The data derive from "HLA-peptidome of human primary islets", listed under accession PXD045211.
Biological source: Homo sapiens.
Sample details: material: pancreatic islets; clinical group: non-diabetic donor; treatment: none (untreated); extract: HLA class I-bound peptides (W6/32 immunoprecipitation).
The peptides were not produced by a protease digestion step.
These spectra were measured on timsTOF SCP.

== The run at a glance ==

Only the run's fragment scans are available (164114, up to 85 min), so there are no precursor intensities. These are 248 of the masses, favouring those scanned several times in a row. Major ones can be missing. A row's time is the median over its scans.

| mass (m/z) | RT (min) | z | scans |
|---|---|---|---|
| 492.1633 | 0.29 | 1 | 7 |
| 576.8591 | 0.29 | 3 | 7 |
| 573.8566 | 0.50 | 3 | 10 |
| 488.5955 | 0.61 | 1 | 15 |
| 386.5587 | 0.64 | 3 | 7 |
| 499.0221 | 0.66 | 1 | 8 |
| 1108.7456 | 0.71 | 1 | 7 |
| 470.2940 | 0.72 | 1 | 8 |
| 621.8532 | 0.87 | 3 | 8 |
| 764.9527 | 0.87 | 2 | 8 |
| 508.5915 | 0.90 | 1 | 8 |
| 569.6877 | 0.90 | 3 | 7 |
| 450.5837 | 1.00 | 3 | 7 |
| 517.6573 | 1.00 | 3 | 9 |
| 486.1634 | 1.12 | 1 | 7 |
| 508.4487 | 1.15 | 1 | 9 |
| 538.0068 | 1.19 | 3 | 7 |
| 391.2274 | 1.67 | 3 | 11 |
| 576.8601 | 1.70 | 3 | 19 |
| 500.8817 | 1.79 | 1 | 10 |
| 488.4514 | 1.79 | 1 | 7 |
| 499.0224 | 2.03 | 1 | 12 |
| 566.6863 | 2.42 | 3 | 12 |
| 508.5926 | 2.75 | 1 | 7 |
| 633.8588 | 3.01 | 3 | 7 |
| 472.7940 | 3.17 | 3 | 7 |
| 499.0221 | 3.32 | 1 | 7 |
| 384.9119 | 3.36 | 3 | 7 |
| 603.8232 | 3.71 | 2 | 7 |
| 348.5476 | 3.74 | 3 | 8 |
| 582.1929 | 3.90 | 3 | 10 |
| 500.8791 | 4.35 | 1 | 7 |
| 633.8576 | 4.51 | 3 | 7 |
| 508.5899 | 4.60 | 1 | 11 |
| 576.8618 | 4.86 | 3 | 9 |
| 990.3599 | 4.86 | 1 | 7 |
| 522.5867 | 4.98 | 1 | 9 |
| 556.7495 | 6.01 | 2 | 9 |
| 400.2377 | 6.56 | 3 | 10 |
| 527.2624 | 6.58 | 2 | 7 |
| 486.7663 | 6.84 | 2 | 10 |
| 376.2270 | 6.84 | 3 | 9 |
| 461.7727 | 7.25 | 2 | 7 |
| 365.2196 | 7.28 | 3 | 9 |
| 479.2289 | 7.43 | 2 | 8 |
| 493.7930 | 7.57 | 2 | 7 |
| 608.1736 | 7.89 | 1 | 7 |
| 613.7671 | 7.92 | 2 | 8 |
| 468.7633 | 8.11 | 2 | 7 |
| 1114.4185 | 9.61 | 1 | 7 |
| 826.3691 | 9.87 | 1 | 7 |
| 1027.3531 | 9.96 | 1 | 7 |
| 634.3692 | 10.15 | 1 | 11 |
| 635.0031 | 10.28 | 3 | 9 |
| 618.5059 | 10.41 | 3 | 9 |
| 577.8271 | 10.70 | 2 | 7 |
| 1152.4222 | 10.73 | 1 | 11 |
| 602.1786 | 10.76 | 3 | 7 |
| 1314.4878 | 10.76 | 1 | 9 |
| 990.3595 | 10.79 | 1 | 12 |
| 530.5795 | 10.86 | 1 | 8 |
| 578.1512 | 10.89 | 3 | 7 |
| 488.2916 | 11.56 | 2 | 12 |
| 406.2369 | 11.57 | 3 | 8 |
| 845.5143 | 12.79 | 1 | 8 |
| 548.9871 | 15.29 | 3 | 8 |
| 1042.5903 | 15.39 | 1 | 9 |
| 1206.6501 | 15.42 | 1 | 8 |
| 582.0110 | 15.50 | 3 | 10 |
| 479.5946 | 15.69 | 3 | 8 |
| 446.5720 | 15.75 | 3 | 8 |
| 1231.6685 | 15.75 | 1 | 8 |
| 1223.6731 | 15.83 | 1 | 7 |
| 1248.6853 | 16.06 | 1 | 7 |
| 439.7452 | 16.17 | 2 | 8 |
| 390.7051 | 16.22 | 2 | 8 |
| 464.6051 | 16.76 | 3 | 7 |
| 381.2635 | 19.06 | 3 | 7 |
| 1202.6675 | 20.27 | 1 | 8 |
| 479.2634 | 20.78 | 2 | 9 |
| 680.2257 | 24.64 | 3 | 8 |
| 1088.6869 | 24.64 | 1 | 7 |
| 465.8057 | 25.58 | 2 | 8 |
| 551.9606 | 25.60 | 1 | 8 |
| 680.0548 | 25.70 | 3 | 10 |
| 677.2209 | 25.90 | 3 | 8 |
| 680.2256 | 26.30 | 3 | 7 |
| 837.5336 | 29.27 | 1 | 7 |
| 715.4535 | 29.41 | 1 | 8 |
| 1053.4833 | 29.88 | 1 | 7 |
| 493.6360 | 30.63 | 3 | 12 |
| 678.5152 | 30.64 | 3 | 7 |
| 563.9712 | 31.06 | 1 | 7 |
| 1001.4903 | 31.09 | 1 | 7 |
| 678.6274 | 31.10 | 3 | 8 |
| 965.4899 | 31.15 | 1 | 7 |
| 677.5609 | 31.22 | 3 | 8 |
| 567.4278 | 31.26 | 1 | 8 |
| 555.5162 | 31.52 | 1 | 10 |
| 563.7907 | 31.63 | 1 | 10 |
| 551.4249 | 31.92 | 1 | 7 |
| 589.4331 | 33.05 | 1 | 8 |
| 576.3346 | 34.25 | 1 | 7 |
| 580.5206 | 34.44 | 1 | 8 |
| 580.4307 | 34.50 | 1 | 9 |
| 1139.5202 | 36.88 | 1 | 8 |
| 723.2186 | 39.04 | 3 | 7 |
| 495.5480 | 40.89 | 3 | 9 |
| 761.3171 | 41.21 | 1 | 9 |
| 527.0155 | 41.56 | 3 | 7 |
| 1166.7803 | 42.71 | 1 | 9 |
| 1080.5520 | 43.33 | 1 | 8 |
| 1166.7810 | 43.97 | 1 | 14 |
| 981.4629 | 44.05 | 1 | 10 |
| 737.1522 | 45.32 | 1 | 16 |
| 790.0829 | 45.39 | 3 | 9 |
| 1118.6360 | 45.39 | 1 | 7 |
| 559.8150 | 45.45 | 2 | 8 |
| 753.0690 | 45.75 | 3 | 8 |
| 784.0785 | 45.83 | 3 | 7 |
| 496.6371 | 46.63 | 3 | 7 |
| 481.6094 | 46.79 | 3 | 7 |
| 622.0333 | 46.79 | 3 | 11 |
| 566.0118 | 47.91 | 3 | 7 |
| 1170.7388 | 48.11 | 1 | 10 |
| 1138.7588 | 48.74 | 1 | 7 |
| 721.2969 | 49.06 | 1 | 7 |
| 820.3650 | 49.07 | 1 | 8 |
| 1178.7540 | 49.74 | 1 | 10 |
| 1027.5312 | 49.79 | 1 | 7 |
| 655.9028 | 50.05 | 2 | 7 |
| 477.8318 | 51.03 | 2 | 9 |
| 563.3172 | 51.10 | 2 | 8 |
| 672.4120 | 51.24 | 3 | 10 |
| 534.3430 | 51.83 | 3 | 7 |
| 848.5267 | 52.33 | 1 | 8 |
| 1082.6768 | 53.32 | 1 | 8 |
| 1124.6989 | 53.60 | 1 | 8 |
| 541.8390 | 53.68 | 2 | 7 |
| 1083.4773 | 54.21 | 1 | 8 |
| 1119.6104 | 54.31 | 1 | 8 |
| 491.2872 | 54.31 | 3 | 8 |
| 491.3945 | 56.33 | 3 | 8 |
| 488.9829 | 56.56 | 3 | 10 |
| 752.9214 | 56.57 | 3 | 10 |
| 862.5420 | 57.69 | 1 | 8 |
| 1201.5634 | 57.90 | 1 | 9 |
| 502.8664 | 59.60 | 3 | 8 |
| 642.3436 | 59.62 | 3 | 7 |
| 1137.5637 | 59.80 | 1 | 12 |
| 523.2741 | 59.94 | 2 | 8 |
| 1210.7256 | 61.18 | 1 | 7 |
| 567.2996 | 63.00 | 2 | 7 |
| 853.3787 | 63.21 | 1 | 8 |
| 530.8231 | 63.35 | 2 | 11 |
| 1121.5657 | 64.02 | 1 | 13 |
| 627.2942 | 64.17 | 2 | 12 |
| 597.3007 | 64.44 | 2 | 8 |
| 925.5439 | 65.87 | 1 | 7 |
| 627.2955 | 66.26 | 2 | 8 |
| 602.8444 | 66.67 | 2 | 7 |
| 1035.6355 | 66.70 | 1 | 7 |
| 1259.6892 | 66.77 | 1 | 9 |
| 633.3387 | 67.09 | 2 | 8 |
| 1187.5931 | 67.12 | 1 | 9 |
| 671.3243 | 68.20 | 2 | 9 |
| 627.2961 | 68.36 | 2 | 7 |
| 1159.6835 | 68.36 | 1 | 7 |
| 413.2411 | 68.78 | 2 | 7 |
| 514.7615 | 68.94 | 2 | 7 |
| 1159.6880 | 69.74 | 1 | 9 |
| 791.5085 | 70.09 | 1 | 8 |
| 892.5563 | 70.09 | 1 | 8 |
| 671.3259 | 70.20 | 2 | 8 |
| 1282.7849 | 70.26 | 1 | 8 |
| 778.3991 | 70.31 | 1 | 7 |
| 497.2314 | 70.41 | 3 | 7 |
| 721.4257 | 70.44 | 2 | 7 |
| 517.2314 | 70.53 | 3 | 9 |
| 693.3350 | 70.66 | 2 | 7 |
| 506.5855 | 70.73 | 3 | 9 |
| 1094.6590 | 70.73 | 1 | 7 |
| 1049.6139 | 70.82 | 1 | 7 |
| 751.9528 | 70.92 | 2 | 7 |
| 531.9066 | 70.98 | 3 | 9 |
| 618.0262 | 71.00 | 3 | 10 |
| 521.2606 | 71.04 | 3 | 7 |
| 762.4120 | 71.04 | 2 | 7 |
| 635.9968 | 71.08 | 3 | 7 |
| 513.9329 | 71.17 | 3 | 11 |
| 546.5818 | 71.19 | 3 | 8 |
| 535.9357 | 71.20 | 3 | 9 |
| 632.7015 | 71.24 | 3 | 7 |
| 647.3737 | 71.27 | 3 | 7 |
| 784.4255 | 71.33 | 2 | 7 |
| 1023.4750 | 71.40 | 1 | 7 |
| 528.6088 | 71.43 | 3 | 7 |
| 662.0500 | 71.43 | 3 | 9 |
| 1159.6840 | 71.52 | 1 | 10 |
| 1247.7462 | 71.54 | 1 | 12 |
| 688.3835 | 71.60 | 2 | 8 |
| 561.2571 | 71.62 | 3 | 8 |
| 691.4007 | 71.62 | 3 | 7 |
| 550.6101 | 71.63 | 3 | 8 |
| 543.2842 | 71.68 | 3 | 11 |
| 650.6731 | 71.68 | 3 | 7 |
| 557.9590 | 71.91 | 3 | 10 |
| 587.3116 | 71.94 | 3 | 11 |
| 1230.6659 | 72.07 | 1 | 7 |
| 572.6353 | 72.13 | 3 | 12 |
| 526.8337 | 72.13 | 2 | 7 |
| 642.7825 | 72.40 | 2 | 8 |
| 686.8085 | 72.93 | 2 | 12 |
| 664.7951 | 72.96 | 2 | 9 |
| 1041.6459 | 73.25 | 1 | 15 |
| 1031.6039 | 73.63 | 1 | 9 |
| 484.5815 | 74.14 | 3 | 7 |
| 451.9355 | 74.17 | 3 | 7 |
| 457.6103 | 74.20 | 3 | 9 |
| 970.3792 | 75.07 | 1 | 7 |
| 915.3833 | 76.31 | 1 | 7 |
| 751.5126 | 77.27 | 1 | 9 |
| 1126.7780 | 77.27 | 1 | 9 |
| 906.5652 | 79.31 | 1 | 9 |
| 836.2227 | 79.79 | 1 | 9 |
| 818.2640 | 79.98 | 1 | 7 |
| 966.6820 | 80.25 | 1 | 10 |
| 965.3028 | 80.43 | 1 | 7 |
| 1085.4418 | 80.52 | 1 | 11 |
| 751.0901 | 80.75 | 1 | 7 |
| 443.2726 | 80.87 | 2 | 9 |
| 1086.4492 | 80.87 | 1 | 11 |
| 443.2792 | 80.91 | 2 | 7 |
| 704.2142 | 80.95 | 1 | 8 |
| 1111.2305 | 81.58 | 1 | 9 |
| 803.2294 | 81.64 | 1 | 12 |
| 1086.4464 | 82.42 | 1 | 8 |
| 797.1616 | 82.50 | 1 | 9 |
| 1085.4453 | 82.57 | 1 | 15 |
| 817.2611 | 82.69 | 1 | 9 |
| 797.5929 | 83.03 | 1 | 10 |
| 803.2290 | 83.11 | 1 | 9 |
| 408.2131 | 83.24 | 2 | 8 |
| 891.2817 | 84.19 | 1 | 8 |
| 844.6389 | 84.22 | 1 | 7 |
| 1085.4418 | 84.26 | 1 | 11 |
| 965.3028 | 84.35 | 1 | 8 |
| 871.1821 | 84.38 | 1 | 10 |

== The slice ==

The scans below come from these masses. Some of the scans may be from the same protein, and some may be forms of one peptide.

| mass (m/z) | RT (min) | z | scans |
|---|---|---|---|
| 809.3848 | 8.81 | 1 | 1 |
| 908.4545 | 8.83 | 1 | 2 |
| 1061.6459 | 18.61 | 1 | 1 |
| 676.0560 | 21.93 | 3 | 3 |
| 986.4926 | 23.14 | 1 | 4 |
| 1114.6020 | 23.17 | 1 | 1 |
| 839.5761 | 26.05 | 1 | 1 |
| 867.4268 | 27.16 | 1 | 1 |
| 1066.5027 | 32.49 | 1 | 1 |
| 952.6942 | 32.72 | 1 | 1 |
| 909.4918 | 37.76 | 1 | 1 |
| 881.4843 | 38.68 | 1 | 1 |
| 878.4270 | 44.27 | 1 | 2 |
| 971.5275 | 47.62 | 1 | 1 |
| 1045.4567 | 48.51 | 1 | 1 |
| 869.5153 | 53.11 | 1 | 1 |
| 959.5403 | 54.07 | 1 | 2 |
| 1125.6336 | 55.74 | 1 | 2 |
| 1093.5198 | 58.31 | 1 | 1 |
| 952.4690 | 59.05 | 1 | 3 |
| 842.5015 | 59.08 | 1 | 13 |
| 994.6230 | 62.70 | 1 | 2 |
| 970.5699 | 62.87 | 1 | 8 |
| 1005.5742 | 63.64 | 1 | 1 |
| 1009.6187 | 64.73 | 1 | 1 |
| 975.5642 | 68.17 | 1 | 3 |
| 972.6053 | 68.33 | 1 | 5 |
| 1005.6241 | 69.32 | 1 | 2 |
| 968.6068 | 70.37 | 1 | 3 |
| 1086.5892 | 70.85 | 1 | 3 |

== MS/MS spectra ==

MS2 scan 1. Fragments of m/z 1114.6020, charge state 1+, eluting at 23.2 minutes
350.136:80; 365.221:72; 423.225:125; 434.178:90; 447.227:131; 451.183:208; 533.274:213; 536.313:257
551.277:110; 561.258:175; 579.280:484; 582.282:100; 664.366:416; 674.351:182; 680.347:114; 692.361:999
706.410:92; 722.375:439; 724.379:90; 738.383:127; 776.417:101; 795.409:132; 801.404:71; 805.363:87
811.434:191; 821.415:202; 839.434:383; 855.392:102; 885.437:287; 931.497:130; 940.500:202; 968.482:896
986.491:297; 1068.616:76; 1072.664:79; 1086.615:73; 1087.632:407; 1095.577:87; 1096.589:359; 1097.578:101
Annotated peaks: 423.225 (y3 +FEK), 536.313 (y4 +I), 722.375 (y6 +GE), 885.437 (y7 +Y), 986.491 (y8 +T), 579.280 (b5), 692.361 (b6 +I), 839.434 (b7 +F), 968.482 (b8 +E), 674.351 (b6-H2O), 821.415 (b7-H2O), 365.221 (a3), 551.277 (a5), 664.366 (a6), 811.434 (a7), 1096.589 (precursor-H2O), 350.136 (internal YGE), 447.227 (internal GEIF), 451.183 (internal TYGE), 1097.578 (precursor-H2O M+1)
Proposed peptides:
1. KTYGEIFEK (confidence 99%)
Protein: NADH dehydrogenase [ubiquinone] 1 subunit C2 (NDUFC2, O95298)

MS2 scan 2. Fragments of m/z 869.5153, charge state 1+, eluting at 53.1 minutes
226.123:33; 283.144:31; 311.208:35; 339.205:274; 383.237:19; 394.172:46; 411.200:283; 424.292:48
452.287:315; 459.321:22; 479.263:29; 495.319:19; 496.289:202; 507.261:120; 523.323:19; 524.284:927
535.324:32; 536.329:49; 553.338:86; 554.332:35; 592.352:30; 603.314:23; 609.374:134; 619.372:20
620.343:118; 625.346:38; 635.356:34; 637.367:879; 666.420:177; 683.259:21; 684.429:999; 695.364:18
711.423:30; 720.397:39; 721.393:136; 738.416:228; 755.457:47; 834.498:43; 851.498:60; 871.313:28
Annotated peaks: 459.321 (y4), 684.429 (y6 +PQ), 755.457 (y7 +A), 283.144 (b3 +NAP), 411.200 (b4 +Q), 524.284 (b5 +I), 637.367 (b6 +I), 738.416 (b7 +T), 666.420 (y6-H2O), 394.172 (b4-NH3), 507.261 (b5-NH3), 620.343 (b6-NH3), 720.397 (b7-H2O), 721.393 (b7-NH3), 496.289 (a5), 609.374 (a6), 851.498 (precursor-H2O), 226.123 (internal PQ), 339.205 (internal PQI), 452.287 (internal PQII), 553.338 (internal PQIIT), 554.332 (internal PQIIT M+1)
Proposed peptides:
1. NAPQIITI (confidence 80%)
2. PQGQLLTL (confidence 15%)
The evidence is split between these peptides.
Protein: Ubiquitin carboxyl-terminal hydrolase 54 (USP54, Q70EL1), if the peptide is right

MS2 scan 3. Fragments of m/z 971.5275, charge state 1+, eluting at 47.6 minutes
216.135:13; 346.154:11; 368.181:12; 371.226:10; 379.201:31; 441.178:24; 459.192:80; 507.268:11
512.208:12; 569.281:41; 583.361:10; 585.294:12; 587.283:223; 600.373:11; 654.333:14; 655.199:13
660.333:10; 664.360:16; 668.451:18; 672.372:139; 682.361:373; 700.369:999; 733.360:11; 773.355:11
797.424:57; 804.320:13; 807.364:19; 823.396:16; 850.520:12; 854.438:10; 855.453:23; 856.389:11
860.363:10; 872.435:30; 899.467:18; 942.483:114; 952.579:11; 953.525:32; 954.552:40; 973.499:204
Annotated peaks: 600.373 (y6), 459.192 (b4), 587.283 (b5 +K), 700.369 (b6 +L), 797.424 (b7 +P), 854.438 (b8 +G), 441.178 (b4-H2O), 569.281 (b5-H2O), 682.361 (b6-H2O), 672.372 (a6), 953.525 (precursor-H2O), 216.135 (internal SK), 379.201 (internal YSK)
Proposed peptides:
1. (pyro)-QPYSKLPGV (confidence 99%)
Protein: Ceramide glucosyltransferase (UGCG, Q16739)

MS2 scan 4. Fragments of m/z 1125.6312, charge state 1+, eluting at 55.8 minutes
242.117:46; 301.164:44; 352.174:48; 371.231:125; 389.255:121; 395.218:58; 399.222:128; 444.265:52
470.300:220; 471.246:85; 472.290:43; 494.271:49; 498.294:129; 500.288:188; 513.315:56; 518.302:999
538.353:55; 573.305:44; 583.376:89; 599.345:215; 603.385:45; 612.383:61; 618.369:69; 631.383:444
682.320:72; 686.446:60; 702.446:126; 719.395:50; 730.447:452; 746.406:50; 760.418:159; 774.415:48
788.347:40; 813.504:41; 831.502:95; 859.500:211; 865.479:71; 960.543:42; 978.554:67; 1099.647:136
Annotated peaks: 865.479 (y7), 978.554 (y8 +L), 389.255 (b3 +FLK), 518.302 (b4 +E), 631.383 (b5 +I), 730.447 (b6 +V), 859.500 (b7 +E), 960.543 (b8 +T), 500.288 (b4-H2O), 603.385 (a5), 831.502 (a7), 371.231 (internal LKE), 470.300 (internal KEIV), 471.246 (internal EIVE)
Proposed peptides:
1. FLKEIVETF (confidence 99%)
Protein: E3 SUMO-protein ligase RanBP2 (RANBP2, P49792)

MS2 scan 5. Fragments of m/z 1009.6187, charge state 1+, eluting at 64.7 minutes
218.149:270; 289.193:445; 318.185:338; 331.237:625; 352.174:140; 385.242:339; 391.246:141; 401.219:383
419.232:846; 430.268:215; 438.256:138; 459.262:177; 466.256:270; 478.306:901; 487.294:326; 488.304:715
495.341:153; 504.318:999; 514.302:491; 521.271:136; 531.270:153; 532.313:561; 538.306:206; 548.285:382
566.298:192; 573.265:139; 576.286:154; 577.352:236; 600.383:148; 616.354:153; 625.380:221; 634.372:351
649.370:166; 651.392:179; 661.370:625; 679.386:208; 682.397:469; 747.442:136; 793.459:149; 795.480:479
Annotated peaks: 218.149 (y2 +AK), 331.237 (y3 +L), 478.306 (y4 +F), 625.380 (y5 +F), 682.397 (y6 +G), 795.480 (y7 +L), 385.242 (b4), 532.313 (b5 +F), 679.386 (b6 +F), 514.302 (b5-H2O), 661.370 (b6-H2O), 504.318 (a5), 651.392 (a6), 318.185 (internal LGF), 352.174 (internal GFF)
Proposed peptides:
1. TLLGFFLAK (confidence 99%)
Protein: DNA polymerase alpha catalytic subunit (POLA1, P09884)

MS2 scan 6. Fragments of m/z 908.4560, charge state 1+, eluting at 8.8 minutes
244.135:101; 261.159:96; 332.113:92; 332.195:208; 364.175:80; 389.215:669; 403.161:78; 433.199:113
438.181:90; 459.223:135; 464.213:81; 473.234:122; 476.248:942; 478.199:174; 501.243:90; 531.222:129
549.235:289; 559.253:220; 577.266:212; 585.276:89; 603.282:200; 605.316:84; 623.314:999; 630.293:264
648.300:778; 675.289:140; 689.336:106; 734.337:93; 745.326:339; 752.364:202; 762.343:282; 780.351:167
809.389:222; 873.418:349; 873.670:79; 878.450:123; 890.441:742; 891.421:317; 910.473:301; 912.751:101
Annotated peaks: 261.159 (y2 +NK), 332.195 (y3 +A), 389.215 (y4 +G), 476.248 (y5 +S), 623.314 (y6 +F), 752.364 (y7 +E), 809.389 (y8 +G), 433.199 (b4), 577.266 (b6 +SG), 648.300 (b7 +A), 762.343 (b8 +N), 459.223 (y5-NH3), 605.316 (y6-H2O), 734.337 (y7-H2O), 559.253 (b6-H2O), 630.293 (b7-H2O), 745.326 (b8-NH3), 890.441 (precursor-H2O), 891.421 (precursor-NH3)
Proposed peptides:
1. VGEFSGANK (confidence 99%)
Protein: Thioredoxin (TXN, P10599)

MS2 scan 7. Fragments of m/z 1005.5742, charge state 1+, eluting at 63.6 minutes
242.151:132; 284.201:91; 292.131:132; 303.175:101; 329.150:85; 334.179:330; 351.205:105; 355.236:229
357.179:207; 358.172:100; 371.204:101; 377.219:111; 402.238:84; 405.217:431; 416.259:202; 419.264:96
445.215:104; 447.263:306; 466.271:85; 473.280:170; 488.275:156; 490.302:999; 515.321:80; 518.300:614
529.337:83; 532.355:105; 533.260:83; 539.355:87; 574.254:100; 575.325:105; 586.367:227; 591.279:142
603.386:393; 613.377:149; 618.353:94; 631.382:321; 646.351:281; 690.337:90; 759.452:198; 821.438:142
Annotated peaks: 488.275 (y5), 821.438 (y8 +GYL), 242.151 (b3 +ALG), 405.217 (b4 +Y), 518.300 (b5 +L), 631.382 (b6 +L), 759.452 (b8 +GA), 357.179 (y4-H2O), 613.377 (b6-H2O), 377.219 (a4), 490.302 (a5), 603.386 (a6), 284.201 (internal LLG), 334.179 (internal LGY), 355.236 (internal LLGA), 447.263 (internal LGYL)
Proposed peptides:
1. ALGYLLGAID (confidence 50%)
2. ALLGYLQEV (confidence 40%)
The evidence is split between these peptides.

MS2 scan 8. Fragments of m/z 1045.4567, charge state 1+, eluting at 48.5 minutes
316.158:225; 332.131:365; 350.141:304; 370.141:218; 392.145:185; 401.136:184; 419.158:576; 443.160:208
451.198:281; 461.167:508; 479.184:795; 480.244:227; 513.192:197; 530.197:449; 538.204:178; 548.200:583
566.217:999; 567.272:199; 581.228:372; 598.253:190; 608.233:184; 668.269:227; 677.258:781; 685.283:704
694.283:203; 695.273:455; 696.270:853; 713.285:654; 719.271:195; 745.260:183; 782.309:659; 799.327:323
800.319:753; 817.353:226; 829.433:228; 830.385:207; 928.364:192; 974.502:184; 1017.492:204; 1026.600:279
Annotated peaks: 480.244 (y4), 567.272 (y5 +S), 479.184 (b4), 566.217 (b5 +S), 713.285 (b6 +F), 800.319 (b7 +S), 928.364 (b8 +Q), 461.167 (b4-H2O), 548.200 (b5-H2O), 695.273 (b6-H2O), 782.309 (b7-H2O), 685.283 (a6), 332.131 (internal FDS-H2O), 350.141 (internal FDS), 392.145 (internal EFD)
Proposed peptides:
1. SEFDSFSQV (confidence 99%)
Protein: PAN2-PAN3 deadenylation complex catalytic subunit PAN2 (PAN2, Q504Q3)

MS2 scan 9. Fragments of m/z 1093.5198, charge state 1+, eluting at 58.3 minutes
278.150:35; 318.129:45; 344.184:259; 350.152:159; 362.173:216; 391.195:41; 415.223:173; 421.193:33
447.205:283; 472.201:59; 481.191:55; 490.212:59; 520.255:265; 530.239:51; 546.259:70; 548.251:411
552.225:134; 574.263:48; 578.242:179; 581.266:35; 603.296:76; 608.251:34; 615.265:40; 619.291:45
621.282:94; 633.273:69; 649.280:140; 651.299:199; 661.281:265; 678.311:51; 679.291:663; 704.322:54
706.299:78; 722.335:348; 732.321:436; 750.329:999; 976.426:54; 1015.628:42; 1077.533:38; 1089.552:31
Annotated peaks: 344.184 (y3 +PEV), 415.223 (y4 +A), 546.259 (y5 +M), 362.173 (b3 +TPY), 548.251 (b4 +W), 679.291 (b5 +M), 750.329 (b6 +A), 976.426 (b8 +PE), 530.239 (b4-H2O), 661.281 (b5-H2O), 520.255 (a4), 651.299 (a5), 722.335 (a6), 318.129 (internal WM), 350.152 (internal YW), 447.205 (internal PYW), 481.191 (internal YWM), 552.225 (internal YWMA), 578.242 (internal PYWM), 649.280 (internal PYWMA)
Proposed peptides:
1. TPYWMAPEV (confidence 99%)
Protein: TRAF2 and NCK-interacting protein kinase (TNIK, Q9UKE5) (or a close relative)

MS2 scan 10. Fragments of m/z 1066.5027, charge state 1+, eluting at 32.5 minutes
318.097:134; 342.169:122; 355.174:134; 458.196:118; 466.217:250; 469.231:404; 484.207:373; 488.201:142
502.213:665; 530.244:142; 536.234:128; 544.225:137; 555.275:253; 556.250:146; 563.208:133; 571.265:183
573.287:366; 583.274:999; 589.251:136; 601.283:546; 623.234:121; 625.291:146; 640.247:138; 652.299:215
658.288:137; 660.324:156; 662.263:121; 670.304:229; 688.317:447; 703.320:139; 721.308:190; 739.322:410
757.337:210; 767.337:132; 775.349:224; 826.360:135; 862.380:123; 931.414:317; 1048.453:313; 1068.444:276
Annotated peaks: 466.217 (y5), 767.337 (y8 +DSV), 502.213 (b5), 601.283 (b6 +V), 688.317 (b7 +S), 775.349 (b8 +S), 862.380 (b9 +S), 484.207 (b5-H2O), 583.274 (b6-H2O), 670.304 (b7-H2O), 757.337 (b8-H2O), 931.414 (b10-H2O), 573.287 (a6), 660.324 (a7), 318.097 (internal DDS)
Proposed peptides:
1. ALDDSVSSSSV (confidence 99%)
Protein: E3 SUMO-protein ligase RanBP2 (RANBP2, P49792) (or a close relative)

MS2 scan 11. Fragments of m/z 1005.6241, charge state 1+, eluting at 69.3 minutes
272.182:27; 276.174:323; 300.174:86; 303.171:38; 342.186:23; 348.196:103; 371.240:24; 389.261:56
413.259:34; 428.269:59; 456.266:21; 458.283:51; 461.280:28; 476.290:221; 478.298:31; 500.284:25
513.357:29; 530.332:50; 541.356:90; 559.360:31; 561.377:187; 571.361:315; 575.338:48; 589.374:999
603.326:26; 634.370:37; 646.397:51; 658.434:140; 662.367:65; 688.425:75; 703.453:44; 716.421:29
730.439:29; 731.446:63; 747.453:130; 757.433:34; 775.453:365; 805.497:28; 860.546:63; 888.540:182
Annotated peaks: 530.332 (y4), 658.434 (y5 +K), 805.497 (y6 +F), 348.196 (b3 +SLF), 476.290 (b4 +K), 589.374 (b5 +I), 775.453 (b6 +W), 888.540 (b7 +L), 458.283 (b4-H2O), 571.361 (b5-H2O), 757.433 (b6-H2O), 561.377 (a5), 747.453 (a6), 860.546 (a7), 272.182 (internal IW-CO), 276.174 (internal FK), 300.174 (internal IW), 389.261 (internal LFK), 413.259 (internal IWL), 428.269 (internal KIW), 541.356 (internal KIWL), 575.338 (internal FKIW)
Proposed peptides:
1. SLFKIWLV (confidence 99%)
Protein: Kelch domain-containing protein 10 (KLHDC10, Q6PID8)

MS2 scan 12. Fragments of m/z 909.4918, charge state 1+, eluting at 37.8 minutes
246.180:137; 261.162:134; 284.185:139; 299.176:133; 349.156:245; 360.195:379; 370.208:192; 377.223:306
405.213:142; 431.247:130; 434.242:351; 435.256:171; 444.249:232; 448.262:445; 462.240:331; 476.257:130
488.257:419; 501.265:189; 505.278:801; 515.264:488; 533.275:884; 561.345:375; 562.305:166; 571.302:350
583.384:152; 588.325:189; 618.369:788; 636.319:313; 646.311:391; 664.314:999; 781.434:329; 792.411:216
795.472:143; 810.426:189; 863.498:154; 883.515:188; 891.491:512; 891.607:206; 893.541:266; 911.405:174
Annotated peaks: 246.180 (y2 +KV), 377.223 (y3 +M), 448.262 (y4 +A), 561.345 (y5 +L), 618.369 (y6 +G), 781.434 (y7 +Y), 349.156 (b4), 462.240 (b5 +L), 533.275 (b6 +A), 664.314 (b7 +M), 792.411 (b8 +K), 515.264 (b6-H2O), 646.311 (b7-H2O), 434.242 (a5), 505.278 (a6), 636.319 (a7), 891.491 (precursor-H2O), 405.213 (internal AYGL)
Proposed peptides:
1. GAYGLAMKV (confidence 99%)
Protein: Tensin-1 (TNS1, Q9HBL0) (or a close relative)

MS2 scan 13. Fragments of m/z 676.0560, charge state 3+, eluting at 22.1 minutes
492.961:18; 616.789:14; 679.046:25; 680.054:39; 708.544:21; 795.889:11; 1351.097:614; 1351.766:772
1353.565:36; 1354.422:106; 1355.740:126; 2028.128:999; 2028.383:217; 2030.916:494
Annotated peaks: no assignments
Proposed peptides: not identified

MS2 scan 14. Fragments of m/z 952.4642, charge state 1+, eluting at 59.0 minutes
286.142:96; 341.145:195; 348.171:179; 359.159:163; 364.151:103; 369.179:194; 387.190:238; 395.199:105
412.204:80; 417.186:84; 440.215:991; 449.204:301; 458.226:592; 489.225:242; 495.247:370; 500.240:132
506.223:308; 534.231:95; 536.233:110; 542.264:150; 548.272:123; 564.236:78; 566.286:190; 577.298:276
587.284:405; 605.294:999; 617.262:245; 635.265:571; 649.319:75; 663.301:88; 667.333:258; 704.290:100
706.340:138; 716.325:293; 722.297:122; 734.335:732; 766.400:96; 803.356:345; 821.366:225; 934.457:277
Annotated peaks: 348.171 (y3 +ESI), 495.247 (y4 +F), 566.286 (y5 +A), 667.333 (y6 +T), 766.400 (y7 +V), 286.142 (b3 +DAV), 387.190 (b4 +T), 458.226 (b5 +A), 605.294 (b6 +F), 734.335 (b7 +E), 821.366 (b8 +S), 548.272 (y5-H2O), 649.319 (y6-H2O), 369.179 (b4-H2O), 440.215 (b5-H2O), 587.284 (b6-H2O), 716.325 (b7-H2O), 803.356 (b8-H2O), 577.298 (a6), 706.340 (a7), 934.457 (precursor-H2O), 364.151 (internal FES), 449.204 (internal TAFE)
Proposed peptides:
1. DAVTAFESI (confidence 99%)
Protein: E3 SUMO-protein ligase RanBP2 (RANBP2, P49792) (or a close relative)

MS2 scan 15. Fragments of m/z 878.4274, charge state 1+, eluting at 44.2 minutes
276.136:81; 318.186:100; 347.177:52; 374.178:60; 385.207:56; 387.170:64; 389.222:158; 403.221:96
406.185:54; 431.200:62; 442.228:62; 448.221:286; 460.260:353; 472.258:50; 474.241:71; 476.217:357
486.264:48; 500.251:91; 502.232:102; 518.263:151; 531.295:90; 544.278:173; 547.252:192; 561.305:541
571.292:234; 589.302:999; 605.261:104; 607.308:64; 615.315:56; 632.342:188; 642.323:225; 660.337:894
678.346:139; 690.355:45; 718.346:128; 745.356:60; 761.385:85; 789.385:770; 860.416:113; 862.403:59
Annotated peaks: 403.221 (y4), 607.308 (y6 +GF), 678.346 (y7 +A), 476.217 (b5), 589.302 (b6 +L), 660.337 (b7 +A), 789.385 (b8 +E), 385.207 (y4-H2O), 571.292 (b6-H2O), 642.323 (b7-H2O), 448.221 (a5), 561.305 (a6), 632.342 (a7), 761.385 (a8), 860.416 (precursor-H2O), 276.136 (internal AGF), 318.186 (internal GFL), 389.222 (internal AGFL)
Proposed peptides:
1. AEAGFLAEA (confidence 95%)
Protein: Transketolase (TKT, P29401)

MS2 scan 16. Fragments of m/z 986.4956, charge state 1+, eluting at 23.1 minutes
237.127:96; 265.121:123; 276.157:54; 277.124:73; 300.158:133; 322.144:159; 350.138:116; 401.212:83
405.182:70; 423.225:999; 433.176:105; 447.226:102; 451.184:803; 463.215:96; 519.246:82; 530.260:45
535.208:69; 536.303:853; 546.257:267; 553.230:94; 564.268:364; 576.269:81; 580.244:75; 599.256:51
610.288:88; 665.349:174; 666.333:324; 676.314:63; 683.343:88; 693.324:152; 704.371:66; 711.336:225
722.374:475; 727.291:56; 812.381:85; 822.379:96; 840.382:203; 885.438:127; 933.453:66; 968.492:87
Relative to scan 1, the neutral mass is about 128.11 Da lighter. Shared peaks include scan 1's y3, y4, y6 and y7. Shifted by that mass: that scan's b5 to 451.184 (b4 here), b6 to 564.268 (b5 here), b7 to 711.336 (b6 here), b8 to 840.382 (b7 here).
Annotated peaks: 276.157 (y2 +EK), 423.225 (y3 +F), 536.303 (y4 +I), 665.349 (y5 +E), 722.374 (y6 +G), 885.438 (y7 +Y), 265.121 (b2 +TY), 322.144 (b3 +G), 451.184 (b4 +E), 564.268 (b5 +I), 711.336 (b6 +F), 840.382 (b7 +E), 704.371 (y6-H2O), 433.176 (b4-H2O), 546.257 (b5-H2O), 693.324 (b6-H2O), 822.379 (b7-H2O), 237.127 (a2), 683.343 (a6), 812.381 (a7), 277.124 (internal FE), 300.158 (internal GEI), 350.138 (internal YGE), 447.226 (internal GEIF), 463.215 (internal YGEI), 519.246 (internal EIFE)
Proposed peptides:
1. TYGEIFEK (confidence 99%)
Protein: NADH dehydrogenase [ubiquinone] 1 subunit C2 (NDUFC2, O95298)

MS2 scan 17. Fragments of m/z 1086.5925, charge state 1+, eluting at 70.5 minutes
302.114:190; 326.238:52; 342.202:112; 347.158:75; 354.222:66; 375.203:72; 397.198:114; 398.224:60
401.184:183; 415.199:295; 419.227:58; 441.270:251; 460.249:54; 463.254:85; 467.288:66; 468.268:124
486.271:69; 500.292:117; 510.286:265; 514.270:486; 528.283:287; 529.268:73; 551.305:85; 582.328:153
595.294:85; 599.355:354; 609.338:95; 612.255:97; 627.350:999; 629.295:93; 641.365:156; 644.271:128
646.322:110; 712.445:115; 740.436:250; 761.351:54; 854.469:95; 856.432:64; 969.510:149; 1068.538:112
Annotated peaks: 347.158 (y3 +NDV), 460.249 (y4 +I), 646.322 (y5 +W), 761.351 (y6 +D), 326.238 (b3 +VLI), 441.270 (b4 +D), 627.350 (b5 +W), 740.436 (b6 +I), 854.469 (b7 +N), 969.510 (b8 +D), 629.295 (y5-NH3), 856.432 (y7-H2O), 609.338 (b5-H2O), 599.355 (a5), 712.445 (a6), 342.202 (internal LID), 415.199 (internal IDW), 528.283 (internal LIDW)
Proposed peptides:
1. VLIDWINDV (confidence 50%)
2. VLLDWINDV (confidence 50%)
Mass alone cannot separate the I and L versions.
Protein: Alpha-parvin (PARVA, Q9NVD7) (or a close relative)

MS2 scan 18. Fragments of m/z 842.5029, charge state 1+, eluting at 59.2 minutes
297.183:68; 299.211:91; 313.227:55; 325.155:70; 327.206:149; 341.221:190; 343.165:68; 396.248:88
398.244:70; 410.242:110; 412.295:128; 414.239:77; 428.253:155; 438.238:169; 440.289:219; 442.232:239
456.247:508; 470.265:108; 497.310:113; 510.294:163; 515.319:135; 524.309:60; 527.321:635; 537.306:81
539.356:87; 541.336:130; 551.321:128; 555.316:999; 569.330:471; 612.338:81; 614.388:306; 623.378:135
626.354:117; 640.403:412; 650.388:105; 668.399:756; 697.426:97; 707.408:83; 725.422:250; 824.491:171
Annotated peaks: 515.319 (y6), 614.388 (y7 +V), 442.232 (b5), 555.316 (b6 +L), 668.399 (b7 +L), 725.422 (b8 +G), 537.306 (b6-H2O), 650.388 (b7-H2O), 707.408 (b8-H2O), 414.239 (a5), 527.321 (a6), 640.403 (a7), 697.426 (a8), 824.491 (precursor-H2O), 327.206 (internal VGGL), 341.221 (internal GGLL), 343.165 (internal EVGG)
Proposed peptides:
1. VEVGGLLGV (confidence 95%)
Protein: Protein ILRUN (ILRUN, Q9H6K1)

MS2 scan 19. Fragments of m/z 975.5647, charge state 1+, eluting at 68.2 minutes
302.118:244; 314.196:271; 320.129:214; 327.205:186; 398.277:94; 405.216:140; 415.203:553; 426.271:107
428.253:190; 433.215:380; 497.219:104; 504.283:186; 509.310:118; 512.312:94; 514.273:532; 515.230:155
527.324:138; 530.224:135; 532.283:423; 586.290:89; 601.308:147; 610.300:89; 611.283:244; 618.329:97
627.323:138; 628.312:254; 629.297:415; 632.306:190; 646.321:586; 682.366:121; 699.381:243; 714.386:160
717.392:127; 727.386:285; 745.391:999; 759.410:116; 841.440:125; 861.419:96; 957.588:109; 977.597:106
Annotated peaks: 320.129 (b3 +SMT), 433.215 (b4 +L), 532.283 (b5 +V), 646.321 (b6 +N), 745.391 (b7 +V), 426.271 (y4-H2O), 415.203 (b4-H2O), 514.273 (b5-H2O), 628.312 (b6-H2O), 629.297 (b6-NH3), 727.386 (b7-H2O), 841.440 (b8-NH3), 405.216 (a4), 504.283 (a5), 618.329 (a6), 717.392 (a7), 327.205 (internal LVN), 428.253 (internal TLVN)
Proposed peptides:
1. SMTLVNVLV (confidence 99%)
Protein: Armadillo repeat-containing protein 8 (ARMC8, Q8IUR7)

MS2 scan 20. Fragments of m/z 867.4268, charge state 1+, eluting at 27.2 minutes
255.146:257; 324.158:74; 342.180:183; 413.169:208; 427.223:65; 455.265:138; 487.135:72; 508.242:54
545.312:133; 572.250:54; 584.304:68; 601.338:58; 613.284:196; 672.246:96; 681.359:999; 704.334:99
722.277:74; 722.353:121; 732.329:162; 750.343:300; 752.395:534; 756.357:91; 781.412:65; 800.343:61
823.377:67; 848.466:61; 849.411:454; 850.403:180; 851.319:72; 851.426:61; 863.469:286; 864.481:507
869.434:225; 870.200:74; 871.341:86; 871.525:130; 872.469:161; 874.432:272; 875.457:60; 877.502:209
Annotated peaks: 255.146 (y2 +HV), 342.180 (y3 +S), 455.265 (y4 +L), 584.304 (y5 +E), 681.359 (y6 +P), 752.395 (y7 +A), 413.169 (b4), 613.284 (b6 +LS), 750.343 (b7 +H), 508.242 (b5-H2O), 732.329 (b7-H2O), 722.353 (a7), 849.411 (precursor-H2O), 850.403 (precursor-NH3), 427.223 (internal PELS)
Proposed peptides:
1. DAPELSHV (confidence 99%)
Protein: Phosphatidylinositol 4-kinase alpha (PI4KA, P42356)

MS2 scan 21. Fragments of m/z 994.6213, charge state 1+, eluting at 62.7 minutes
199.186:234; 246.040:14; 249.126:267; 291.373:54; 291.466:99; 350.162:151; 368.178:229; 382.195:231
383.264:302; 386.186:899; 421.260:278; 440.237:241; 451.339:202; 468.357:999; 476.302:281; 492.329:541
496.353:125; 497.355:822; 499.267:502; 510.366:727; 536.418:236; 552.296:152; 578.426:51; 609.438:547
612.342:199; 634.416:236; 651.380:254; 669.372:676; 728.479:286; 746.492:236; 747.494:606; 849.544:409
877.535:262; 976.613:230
Annotated peaks: 249.126 (y2 +MV), 386.186 (y3 +H), 499.267 (y4 +L), 612.342 (y5 +L), 669.372 (y6 +G), 383.264 (b4), 496.353 (b5 +L), 609.438 (b6 +L), 746.492 (b7 +H), 877.535 (b8 +M), 368.178 (y3-H2O), 728.479 (b7-H2O), 468.357 (a5), 849.544 (a8), 976.613 (precursor-H2O), 382.195 (internal LHM), 421.260 (internal GLLH)
Proposed peptides:
1. ILVGLLHMV (confidence 99%)
Protein: ORM1-like protein 2 (ORMDL2, Q53FV1)

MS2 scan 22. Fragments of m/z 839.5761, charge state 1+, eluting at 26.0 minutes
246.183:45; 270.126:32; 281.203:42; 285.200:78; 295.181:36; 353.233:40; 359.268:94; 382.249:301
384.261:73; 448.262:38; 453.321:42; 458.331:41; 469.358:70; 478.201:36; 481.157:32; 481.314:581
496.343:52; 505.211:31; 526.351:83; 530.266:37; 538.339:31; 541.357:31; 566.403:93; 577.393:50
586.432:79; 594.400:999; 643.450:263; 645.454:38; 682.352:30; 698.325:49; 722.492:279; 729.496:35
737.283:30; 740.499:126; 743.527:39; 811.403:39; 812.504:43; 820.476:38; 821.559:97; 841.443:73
Annotated peaks: 246.183 (y2 +KV), 359.268 (y3 +L), 458.331 (y4 +V), 586.432 (y5 +K), 643.450 (y6 +G), 382.249 (b4), 481.314 (b5 +V), 594.400 (b6 +L), 722.492 (b7 +K), 453.321 (a5), 566.403 (a6), 821.559 (precursor-H2O), 384.261 (internal VGKV), 469.358 (internal KVLK)
Proposed peptides:
1. PVGKVLKV (confidence 99%)
Protein: E3 ubiquitin-protein ligase UBR5 (UBR5, O95071)

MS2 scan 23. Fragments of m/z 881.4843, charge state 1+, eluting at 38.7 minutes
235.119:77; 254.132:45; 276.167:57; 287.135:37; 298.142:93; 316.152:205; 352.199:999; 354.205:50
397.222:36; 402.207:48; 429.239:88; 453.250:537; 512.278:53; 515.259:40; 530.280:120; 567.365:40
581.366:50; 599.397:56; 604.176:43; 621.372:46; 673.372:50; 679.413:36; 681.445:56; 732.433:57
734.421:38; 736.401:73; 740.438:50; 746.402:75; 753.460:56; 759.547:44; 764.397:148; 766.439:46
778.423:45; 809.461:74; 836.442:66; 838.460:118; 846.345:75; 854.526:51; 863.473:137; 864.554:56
Annotated peaks: 352.199 (y3 +PHV), 453.250 (y4 +T), 679.413 (y6 +LI), 766.439 (y7 +S), 316.152 (b3 +DSL), 429.239 (b4 +I), 530.280 (b5 +T), 764.397 (b7 +PH), 512.278 (b5-H2O), 746.402 (b7-H2O), 736.401 (a7), 863.473 (precursor-H2O), 235.119 (internal PH)
Proposed peptides:
1. DSLITPHV (confidence 99%)
Protein: E3 SUMO-protein ligase RanBP2 (RANBP2, P49792) (or a close relative)

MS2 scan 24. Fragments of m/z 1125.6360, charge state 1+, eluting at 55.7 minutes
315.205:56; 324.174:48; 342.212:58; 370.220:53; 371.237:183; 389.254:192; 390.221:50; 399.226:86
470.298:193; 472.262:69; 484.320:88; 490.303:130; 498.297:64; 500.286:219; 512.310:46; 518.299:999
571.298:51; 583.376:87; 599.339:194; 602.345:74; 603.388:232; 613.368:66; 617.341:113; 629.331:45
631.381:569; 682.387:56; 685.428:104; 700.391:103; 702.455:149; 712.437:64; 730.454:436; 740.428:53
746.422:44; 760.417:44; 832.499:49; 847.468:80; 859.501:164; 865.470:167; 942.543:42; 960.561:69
Same precursor as scan 4 and at about the same time. Recurring here: that scan's b3, b4, b5, b6, b7, b8 and y7.
Annotated peaks: 865.470 (y7), 389.254 (b3 +FLK), 518.299 (b4 +E), 631.381 (b5 +I), 730.454 (b6 +V), 859.501 (b7 +E), 960.561 (b8 +T), 847.468 (y7-H2O), 500.286 (b4-H2O), 613.368 (b5-H2O), 712.437 (b6-H2O), 942.543 (b8-H2O), 490.303 (a4), 603.388 (a5), 702.455 (a6), 470.298 (internal KEIV), 484.320 (internal LKEI)
Proposed peptides:
1. FLKEIVETF (confidence 99%)
Protein: E3 SUMO-protein ligase RanBP2 (RANBP2, P49792)

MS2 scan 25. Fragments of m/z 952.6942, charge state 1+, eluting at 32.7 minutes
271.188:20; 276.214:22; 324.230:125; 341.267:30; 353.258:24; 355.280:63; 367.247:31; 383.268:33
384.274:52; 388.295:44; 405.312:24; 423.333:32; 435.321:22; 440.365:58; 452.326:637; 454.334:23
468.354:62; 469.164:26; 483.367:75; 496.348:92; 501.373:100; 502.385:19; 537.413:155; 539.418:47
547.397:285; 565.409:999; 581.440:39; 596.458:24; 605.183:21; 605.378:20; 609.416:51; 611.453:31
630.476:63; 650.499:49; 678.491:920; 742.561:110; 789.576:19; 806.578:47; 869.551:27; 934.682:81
Annotated peaks: 388.295 (y3 +IKK), 501.373 (y4 +I), 742.561 (y6 +LK), 324.230 (b3 +PLL), 452.326 (b4 +K), 565.409 (b5 +I), 678.491 (b6 +I), 806.578 (b7 +K), 483.367 (y4-H2O), 547.397 (b5-H2O), 789.576 (b7-NH3), 537.413 (a5), 650.499 (a6), 934.682 (precursor-H2O), 468.354 (internal LLKI), 502.385 (y4 M+1)
Proposed peptides:
1. PLLKIIKK (confidence 99%)
Protein: E3 SUMO-protein ligase RanBP2 (RANBP2, P49792) (or a close relative)

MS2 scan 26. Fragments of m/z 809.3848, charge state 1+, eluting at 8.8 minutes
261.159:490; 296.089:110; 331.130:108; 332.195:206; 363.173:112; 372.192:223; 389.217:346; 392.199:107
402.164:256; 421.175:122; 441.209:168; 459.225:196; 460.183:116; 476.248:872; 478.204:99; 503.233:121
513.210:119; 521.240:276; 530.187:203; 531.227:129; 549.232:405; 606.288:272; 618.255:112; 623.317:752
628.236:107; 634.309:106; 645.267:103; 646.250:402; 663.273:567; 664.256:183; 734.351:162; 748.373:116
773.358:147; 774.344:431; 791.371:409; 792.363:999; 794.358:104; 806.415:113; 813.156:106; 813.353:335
Relative to scan 6, this peptide measures about 99.07 Da lighter. The peaks in common include that scan's y2, y3, y4, y5 and y6. Moved by the same mass: scan 6's b6 to 478.204 (b5 here), b7 to 549.232 (b6 here), b8 to 663.273 (b7 here).
Annotated peaks: 261.159 (y2 +NK), 332.195 (y3 +A), 389.217 (y4 +G), 476.248 (y5 +S), 623.317 (y6 +F), 421.175 (b4), 478.204 (b5 +G), 549.232 (b6 +A), 663.273 (b7 +N), 372.192 (y4-NH3), 459.225 (y5-NH3), 606.288 (y6-NH3), 734.351 (y7-H2O), 460.183 (b5-H2O), 531.227 (b6-H2O), 645.267 (b7-H2O), 646.250 (b7-NH3), 521.240 (a6), 791.371 (precursor-H2O), 792.363 (precursor-NH3), 363.173 (internal FSGA)
Proposed peptides:
1. GEFSGANK (confidence 99%)
Protein: Thioredoxin (TXN, P10599)

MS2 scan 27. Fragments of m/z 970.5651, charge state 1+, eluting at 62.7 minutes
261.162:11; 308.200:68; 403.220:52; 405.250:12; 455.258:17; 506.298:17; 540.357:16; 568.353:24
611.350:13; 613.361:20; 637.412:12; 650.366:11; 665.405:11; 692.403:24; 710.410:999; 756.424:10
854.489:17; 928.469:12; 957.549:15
Annotated peaks: 403.220 (y4), 613.361 (y6 +PL), 710.410 (y7 +P), 261.162 (b2 +FL), 568.353 (b5 +PPL), 665.405 (b6 +P), 692.403 (y7-H2O), 540.357 (a5), 637.412 (a6), 308.200 (internal LPP), 405.250 (internal PPLP), 506.298 (internal PPLPT)
Proposed peptides:
1. FLPPLPTSV (confidence 98%)
Protein: Bifunctional coenzyme A synthase (COASY, Q13057)

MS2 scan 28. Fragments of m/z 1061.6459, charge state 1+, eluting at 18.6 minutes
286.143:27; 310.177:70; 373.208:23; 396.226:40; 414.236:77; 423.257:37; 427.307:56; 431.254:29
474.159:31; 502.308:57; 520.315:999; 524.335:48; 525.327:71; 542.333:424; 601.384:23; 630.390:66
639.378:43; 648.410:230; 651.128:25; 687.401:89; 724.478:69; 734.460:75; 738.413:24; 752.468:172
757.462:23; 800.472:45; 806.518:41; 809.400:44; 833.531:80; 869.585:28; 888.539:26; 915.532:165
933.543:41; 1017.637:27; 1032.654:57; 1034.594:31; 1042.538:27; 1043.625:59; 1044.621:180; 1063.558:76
Annotated peaks: 310.177 (y2 +YK), 423.257 (y3 +I), 520.315 (y4 +P), 648.410 (y5 +K), 833.531 (y7 +GK), 286.143 (b3 +DLG), 414.236 (b4 +K), 542.333 (b5 +K), 639.378 (b6 +P), 752.468 (b7 +I), 915.532 (b8 +Y), 502.308 (y4-H2O), 396.226 (b4-H2O), 734.460 (b7-H2O), 724.478 (a7), 1043.625 (precursor-H2O), 1044.621 (precursor-NH3), 427.307 (internal LGKK)
Proposed peptides:
1. DLGKKPIYK (confidence 99%)
Protein: Syndecan-4 (SDC4, P31431)

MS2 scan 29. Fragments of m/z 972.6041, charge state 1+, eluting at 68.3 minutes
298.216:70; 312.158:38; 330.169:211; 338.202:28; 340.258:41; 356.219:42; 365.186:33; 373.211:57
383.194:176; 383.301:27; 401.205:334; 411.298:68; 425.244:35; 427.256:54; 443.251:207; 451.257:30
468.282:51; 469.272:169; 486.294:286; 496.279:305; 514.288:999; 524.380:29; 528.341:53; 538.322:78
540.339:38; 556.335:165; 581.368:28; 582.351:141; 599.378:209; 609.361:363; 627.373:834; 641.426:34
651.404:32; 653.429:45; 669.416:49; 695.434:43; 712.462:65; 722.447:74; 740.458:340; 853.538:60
Annotated peaks: 401.205 (b4), 514.288 (b5 +I), 627.373 (b6 +L), 740.458 (b7 +L), 853.538 (b8 +I), 669.416 (y6-H2O), 383.194 (b4-H2O), 496.279 (b5-H2O), 609.361 (b6-H2O), 722.447 (b7-H2O), 373.211 (a4), 486.294 (a5), 599.378 (a6), 712.462 (a7), 340.258 (internal ILL)
Proposed peptides:
1. TALDILLIT (confidence 75%)
2. ALSELIILT (confidence 10%)
The evidence is split between these peptides.

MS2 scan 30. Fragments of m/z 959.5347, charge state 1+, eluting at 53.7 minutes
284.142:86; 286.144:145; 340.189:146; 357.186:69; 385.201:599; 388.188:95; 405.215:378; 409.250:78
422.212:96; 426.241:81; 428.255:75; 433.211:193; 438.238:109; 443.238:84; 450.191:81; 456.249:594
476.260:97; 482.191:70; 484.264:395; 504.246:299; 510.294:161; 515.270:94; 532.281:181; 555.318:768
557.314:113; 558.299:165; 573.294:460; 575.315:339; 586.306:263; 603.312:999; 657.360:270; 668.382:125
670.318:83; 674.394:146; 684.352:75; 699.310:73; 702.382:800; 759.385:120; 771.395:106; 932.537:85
Annotated peaks: 405.215 (y4), 476.260 (y5 +A), 575.315 (y6 +V), 674.394 (y7 +V), 286.144 (b3 +GEV), 385.201 (b4 +V), 484.264 (b5 +V), 555.318 (b6 +A), 702.382 (b7 +F), 684.352 (b7-H2O)
Proposed peptides:
1. GEVVVAFPAA (confidence 99%)
Protein: Myocardin-related transcription factor A (MRTFA, Q969V6)

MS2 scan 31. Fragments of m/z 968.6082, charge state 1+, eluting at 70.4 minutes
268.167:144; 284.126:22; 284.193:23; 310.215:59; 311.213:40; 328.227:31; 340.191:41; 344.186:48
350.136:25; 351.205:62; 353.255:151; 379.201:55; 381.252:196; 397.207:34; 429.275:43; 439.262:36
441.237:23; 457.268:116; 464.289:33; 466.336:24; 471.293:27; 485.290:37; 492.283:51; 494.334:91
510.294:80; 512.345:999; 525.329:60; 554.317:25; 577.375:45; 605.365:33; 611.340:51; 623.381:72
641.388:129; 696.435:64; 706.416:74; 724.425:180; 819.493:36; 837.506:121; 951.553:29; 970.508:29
Annotated peaks: 512.345 (y5), 641.388 (y6 +E), 328.227 (b3 +ITI), 457.268 (b4 +E), 554.317 (b5 +P), 611.340 (b6 +G), 724.425 (b7 +L), 837.506 (b8 +L), 623.381 (y6-H2O), 439.262 (b4-H2O), 706.416 (b7-H2O), 819.493 (b8-H2O), 429.275 (a4), 696.435 (a7), 268.167 (internal PGL), 284.126 (internal EPG), 284.193 (internal GLL), 340.191 (internal IEP), 344.186 (internal TIE), 381.252 (internal PGLL), 397.207 (internal IEPG), 441.237 (internal TIEP)
Proposed peptides:
1. ITIEPGLLL (confidence 99%)
Protein: Tensin-1 (TNS1, Q9HBL0)

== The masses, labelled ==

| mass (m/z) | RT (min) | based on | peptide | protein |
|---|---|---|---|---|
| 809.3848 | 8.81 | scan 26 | GEFSGANK | TXN |
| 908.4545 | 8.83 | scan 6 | VGEFSGANK | TXN |
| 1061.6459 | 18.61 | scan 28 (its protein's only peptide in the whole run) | DLGKKPIYK | SDC4 (rests on one peptide) |
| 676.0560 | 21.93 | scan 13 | no label | - |
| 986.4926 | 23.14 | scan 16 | TYGEIFEK | NDUFC2 |
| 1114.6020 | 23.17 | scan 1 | KTYGEIFEK | NDUFC2 |
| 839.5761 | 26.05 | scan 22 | PVGKVLKV | UBR5 |
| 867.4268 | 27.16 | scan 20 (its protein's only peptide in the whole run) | DAPELSHV | PI4KA (rests on one peptide) |
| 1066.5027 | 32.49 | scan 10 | ALDDSVSSSSV | RANBP2 (or a close relative) |
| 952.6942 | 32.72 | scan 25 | PLLKIIKK | RANBP2 (or a close relative) |
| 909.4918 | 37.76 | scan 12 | GAYGLAMKV | TNS1 (or a close relative) |
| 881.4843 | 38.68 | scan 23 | DSLITPHV | RANBP2 (or a close relative) |
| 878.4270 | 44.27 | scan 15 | AEAGFLAEA | TKT |
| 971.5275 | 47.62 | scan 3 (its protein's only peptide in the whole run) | (pyro)-QPYSKLPGV | UGCG (rests on one peptide) |
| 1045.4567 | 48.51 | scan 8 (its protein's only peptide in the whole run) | SEFDSFSQV | PAN2 (rests on one peptide) |
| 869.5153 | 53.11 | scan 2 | NAPQIITI (uncertain) | USP54, if the peptide is right |
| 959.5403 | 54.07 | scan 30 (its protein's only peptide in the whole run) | GEVVVAFPAA | MRTFA (rests on one peptide) |
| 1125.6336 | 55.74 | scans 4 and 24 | FLKEIVETF | RANBP2 |
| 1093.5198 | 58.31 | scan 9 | TPYWMAPEV | TNIK (or a close relative) |
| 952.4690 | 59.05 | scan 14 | DAVTAFESI | RANBP2 (or a close relative) |
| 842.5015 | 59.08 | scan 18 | VEVGGLLGV | ILRUN |
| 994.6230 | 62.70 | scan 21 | ILVGLLHMV | ORMDL2 |
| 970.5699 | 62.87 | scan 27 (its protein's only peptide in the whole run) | FLPPLPTSV | COASY (rests on one peptide) |
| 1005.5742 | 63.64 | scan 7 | ALGYLLGAID (only a guess) | - |
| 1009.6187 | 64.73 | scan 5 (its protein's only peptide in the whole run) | TLLGFFLAK | POLA1 (rests on one peptide) |
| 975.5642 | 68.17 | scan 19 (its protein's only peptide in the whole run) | SMTLVNVLV | ARMC8 (rests on one peptide) |
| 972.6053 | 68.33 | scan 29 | TALDILLIT (uncertain) | - |
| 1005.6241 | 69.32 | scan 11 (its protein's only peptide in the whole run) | SLFKIWLV | KLHDC10 (rests on one peptide) |
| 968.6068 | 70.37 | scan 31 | ITIEPGLLL | TNS1 |
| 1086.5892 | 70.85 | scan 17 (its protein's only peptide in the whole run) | VLIDWINDV (I or L uncertain) | PARVA (or a close relative) (rests on one peptide) |

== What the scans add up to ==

- Scans 1 and 16: 2 peptides of NADH dehydrogenase [ubiquinone] 1 subunit C2 (NDUFC2, O95298). These scans cover residues 106-114 of its 119 residues.
- Scans 4, 10, 14, 23, 24 and 25: 5 peptides of E3 SUMO-protein ligase RanBP2 (RANBP2, P49792). These scans cover residues 368-376, 611-618, 666-674, 2233-2243 and 2446-2453 of its 3224 residues. 4 of the peptides could also come from a close relative.
- Scans 6 and 26: 2 peptides of Thioredoxin (TXN, P10599). These scans cover residues 86-94 of its 105 residues.
- Scans 12 and 31: 2 peptides of Tensin-1 (TNS1, Q9HBL0). These scans cover residues 359-367 and 1599-1607 of its 1839 residues. 1 of the peptides could also come from a close relative.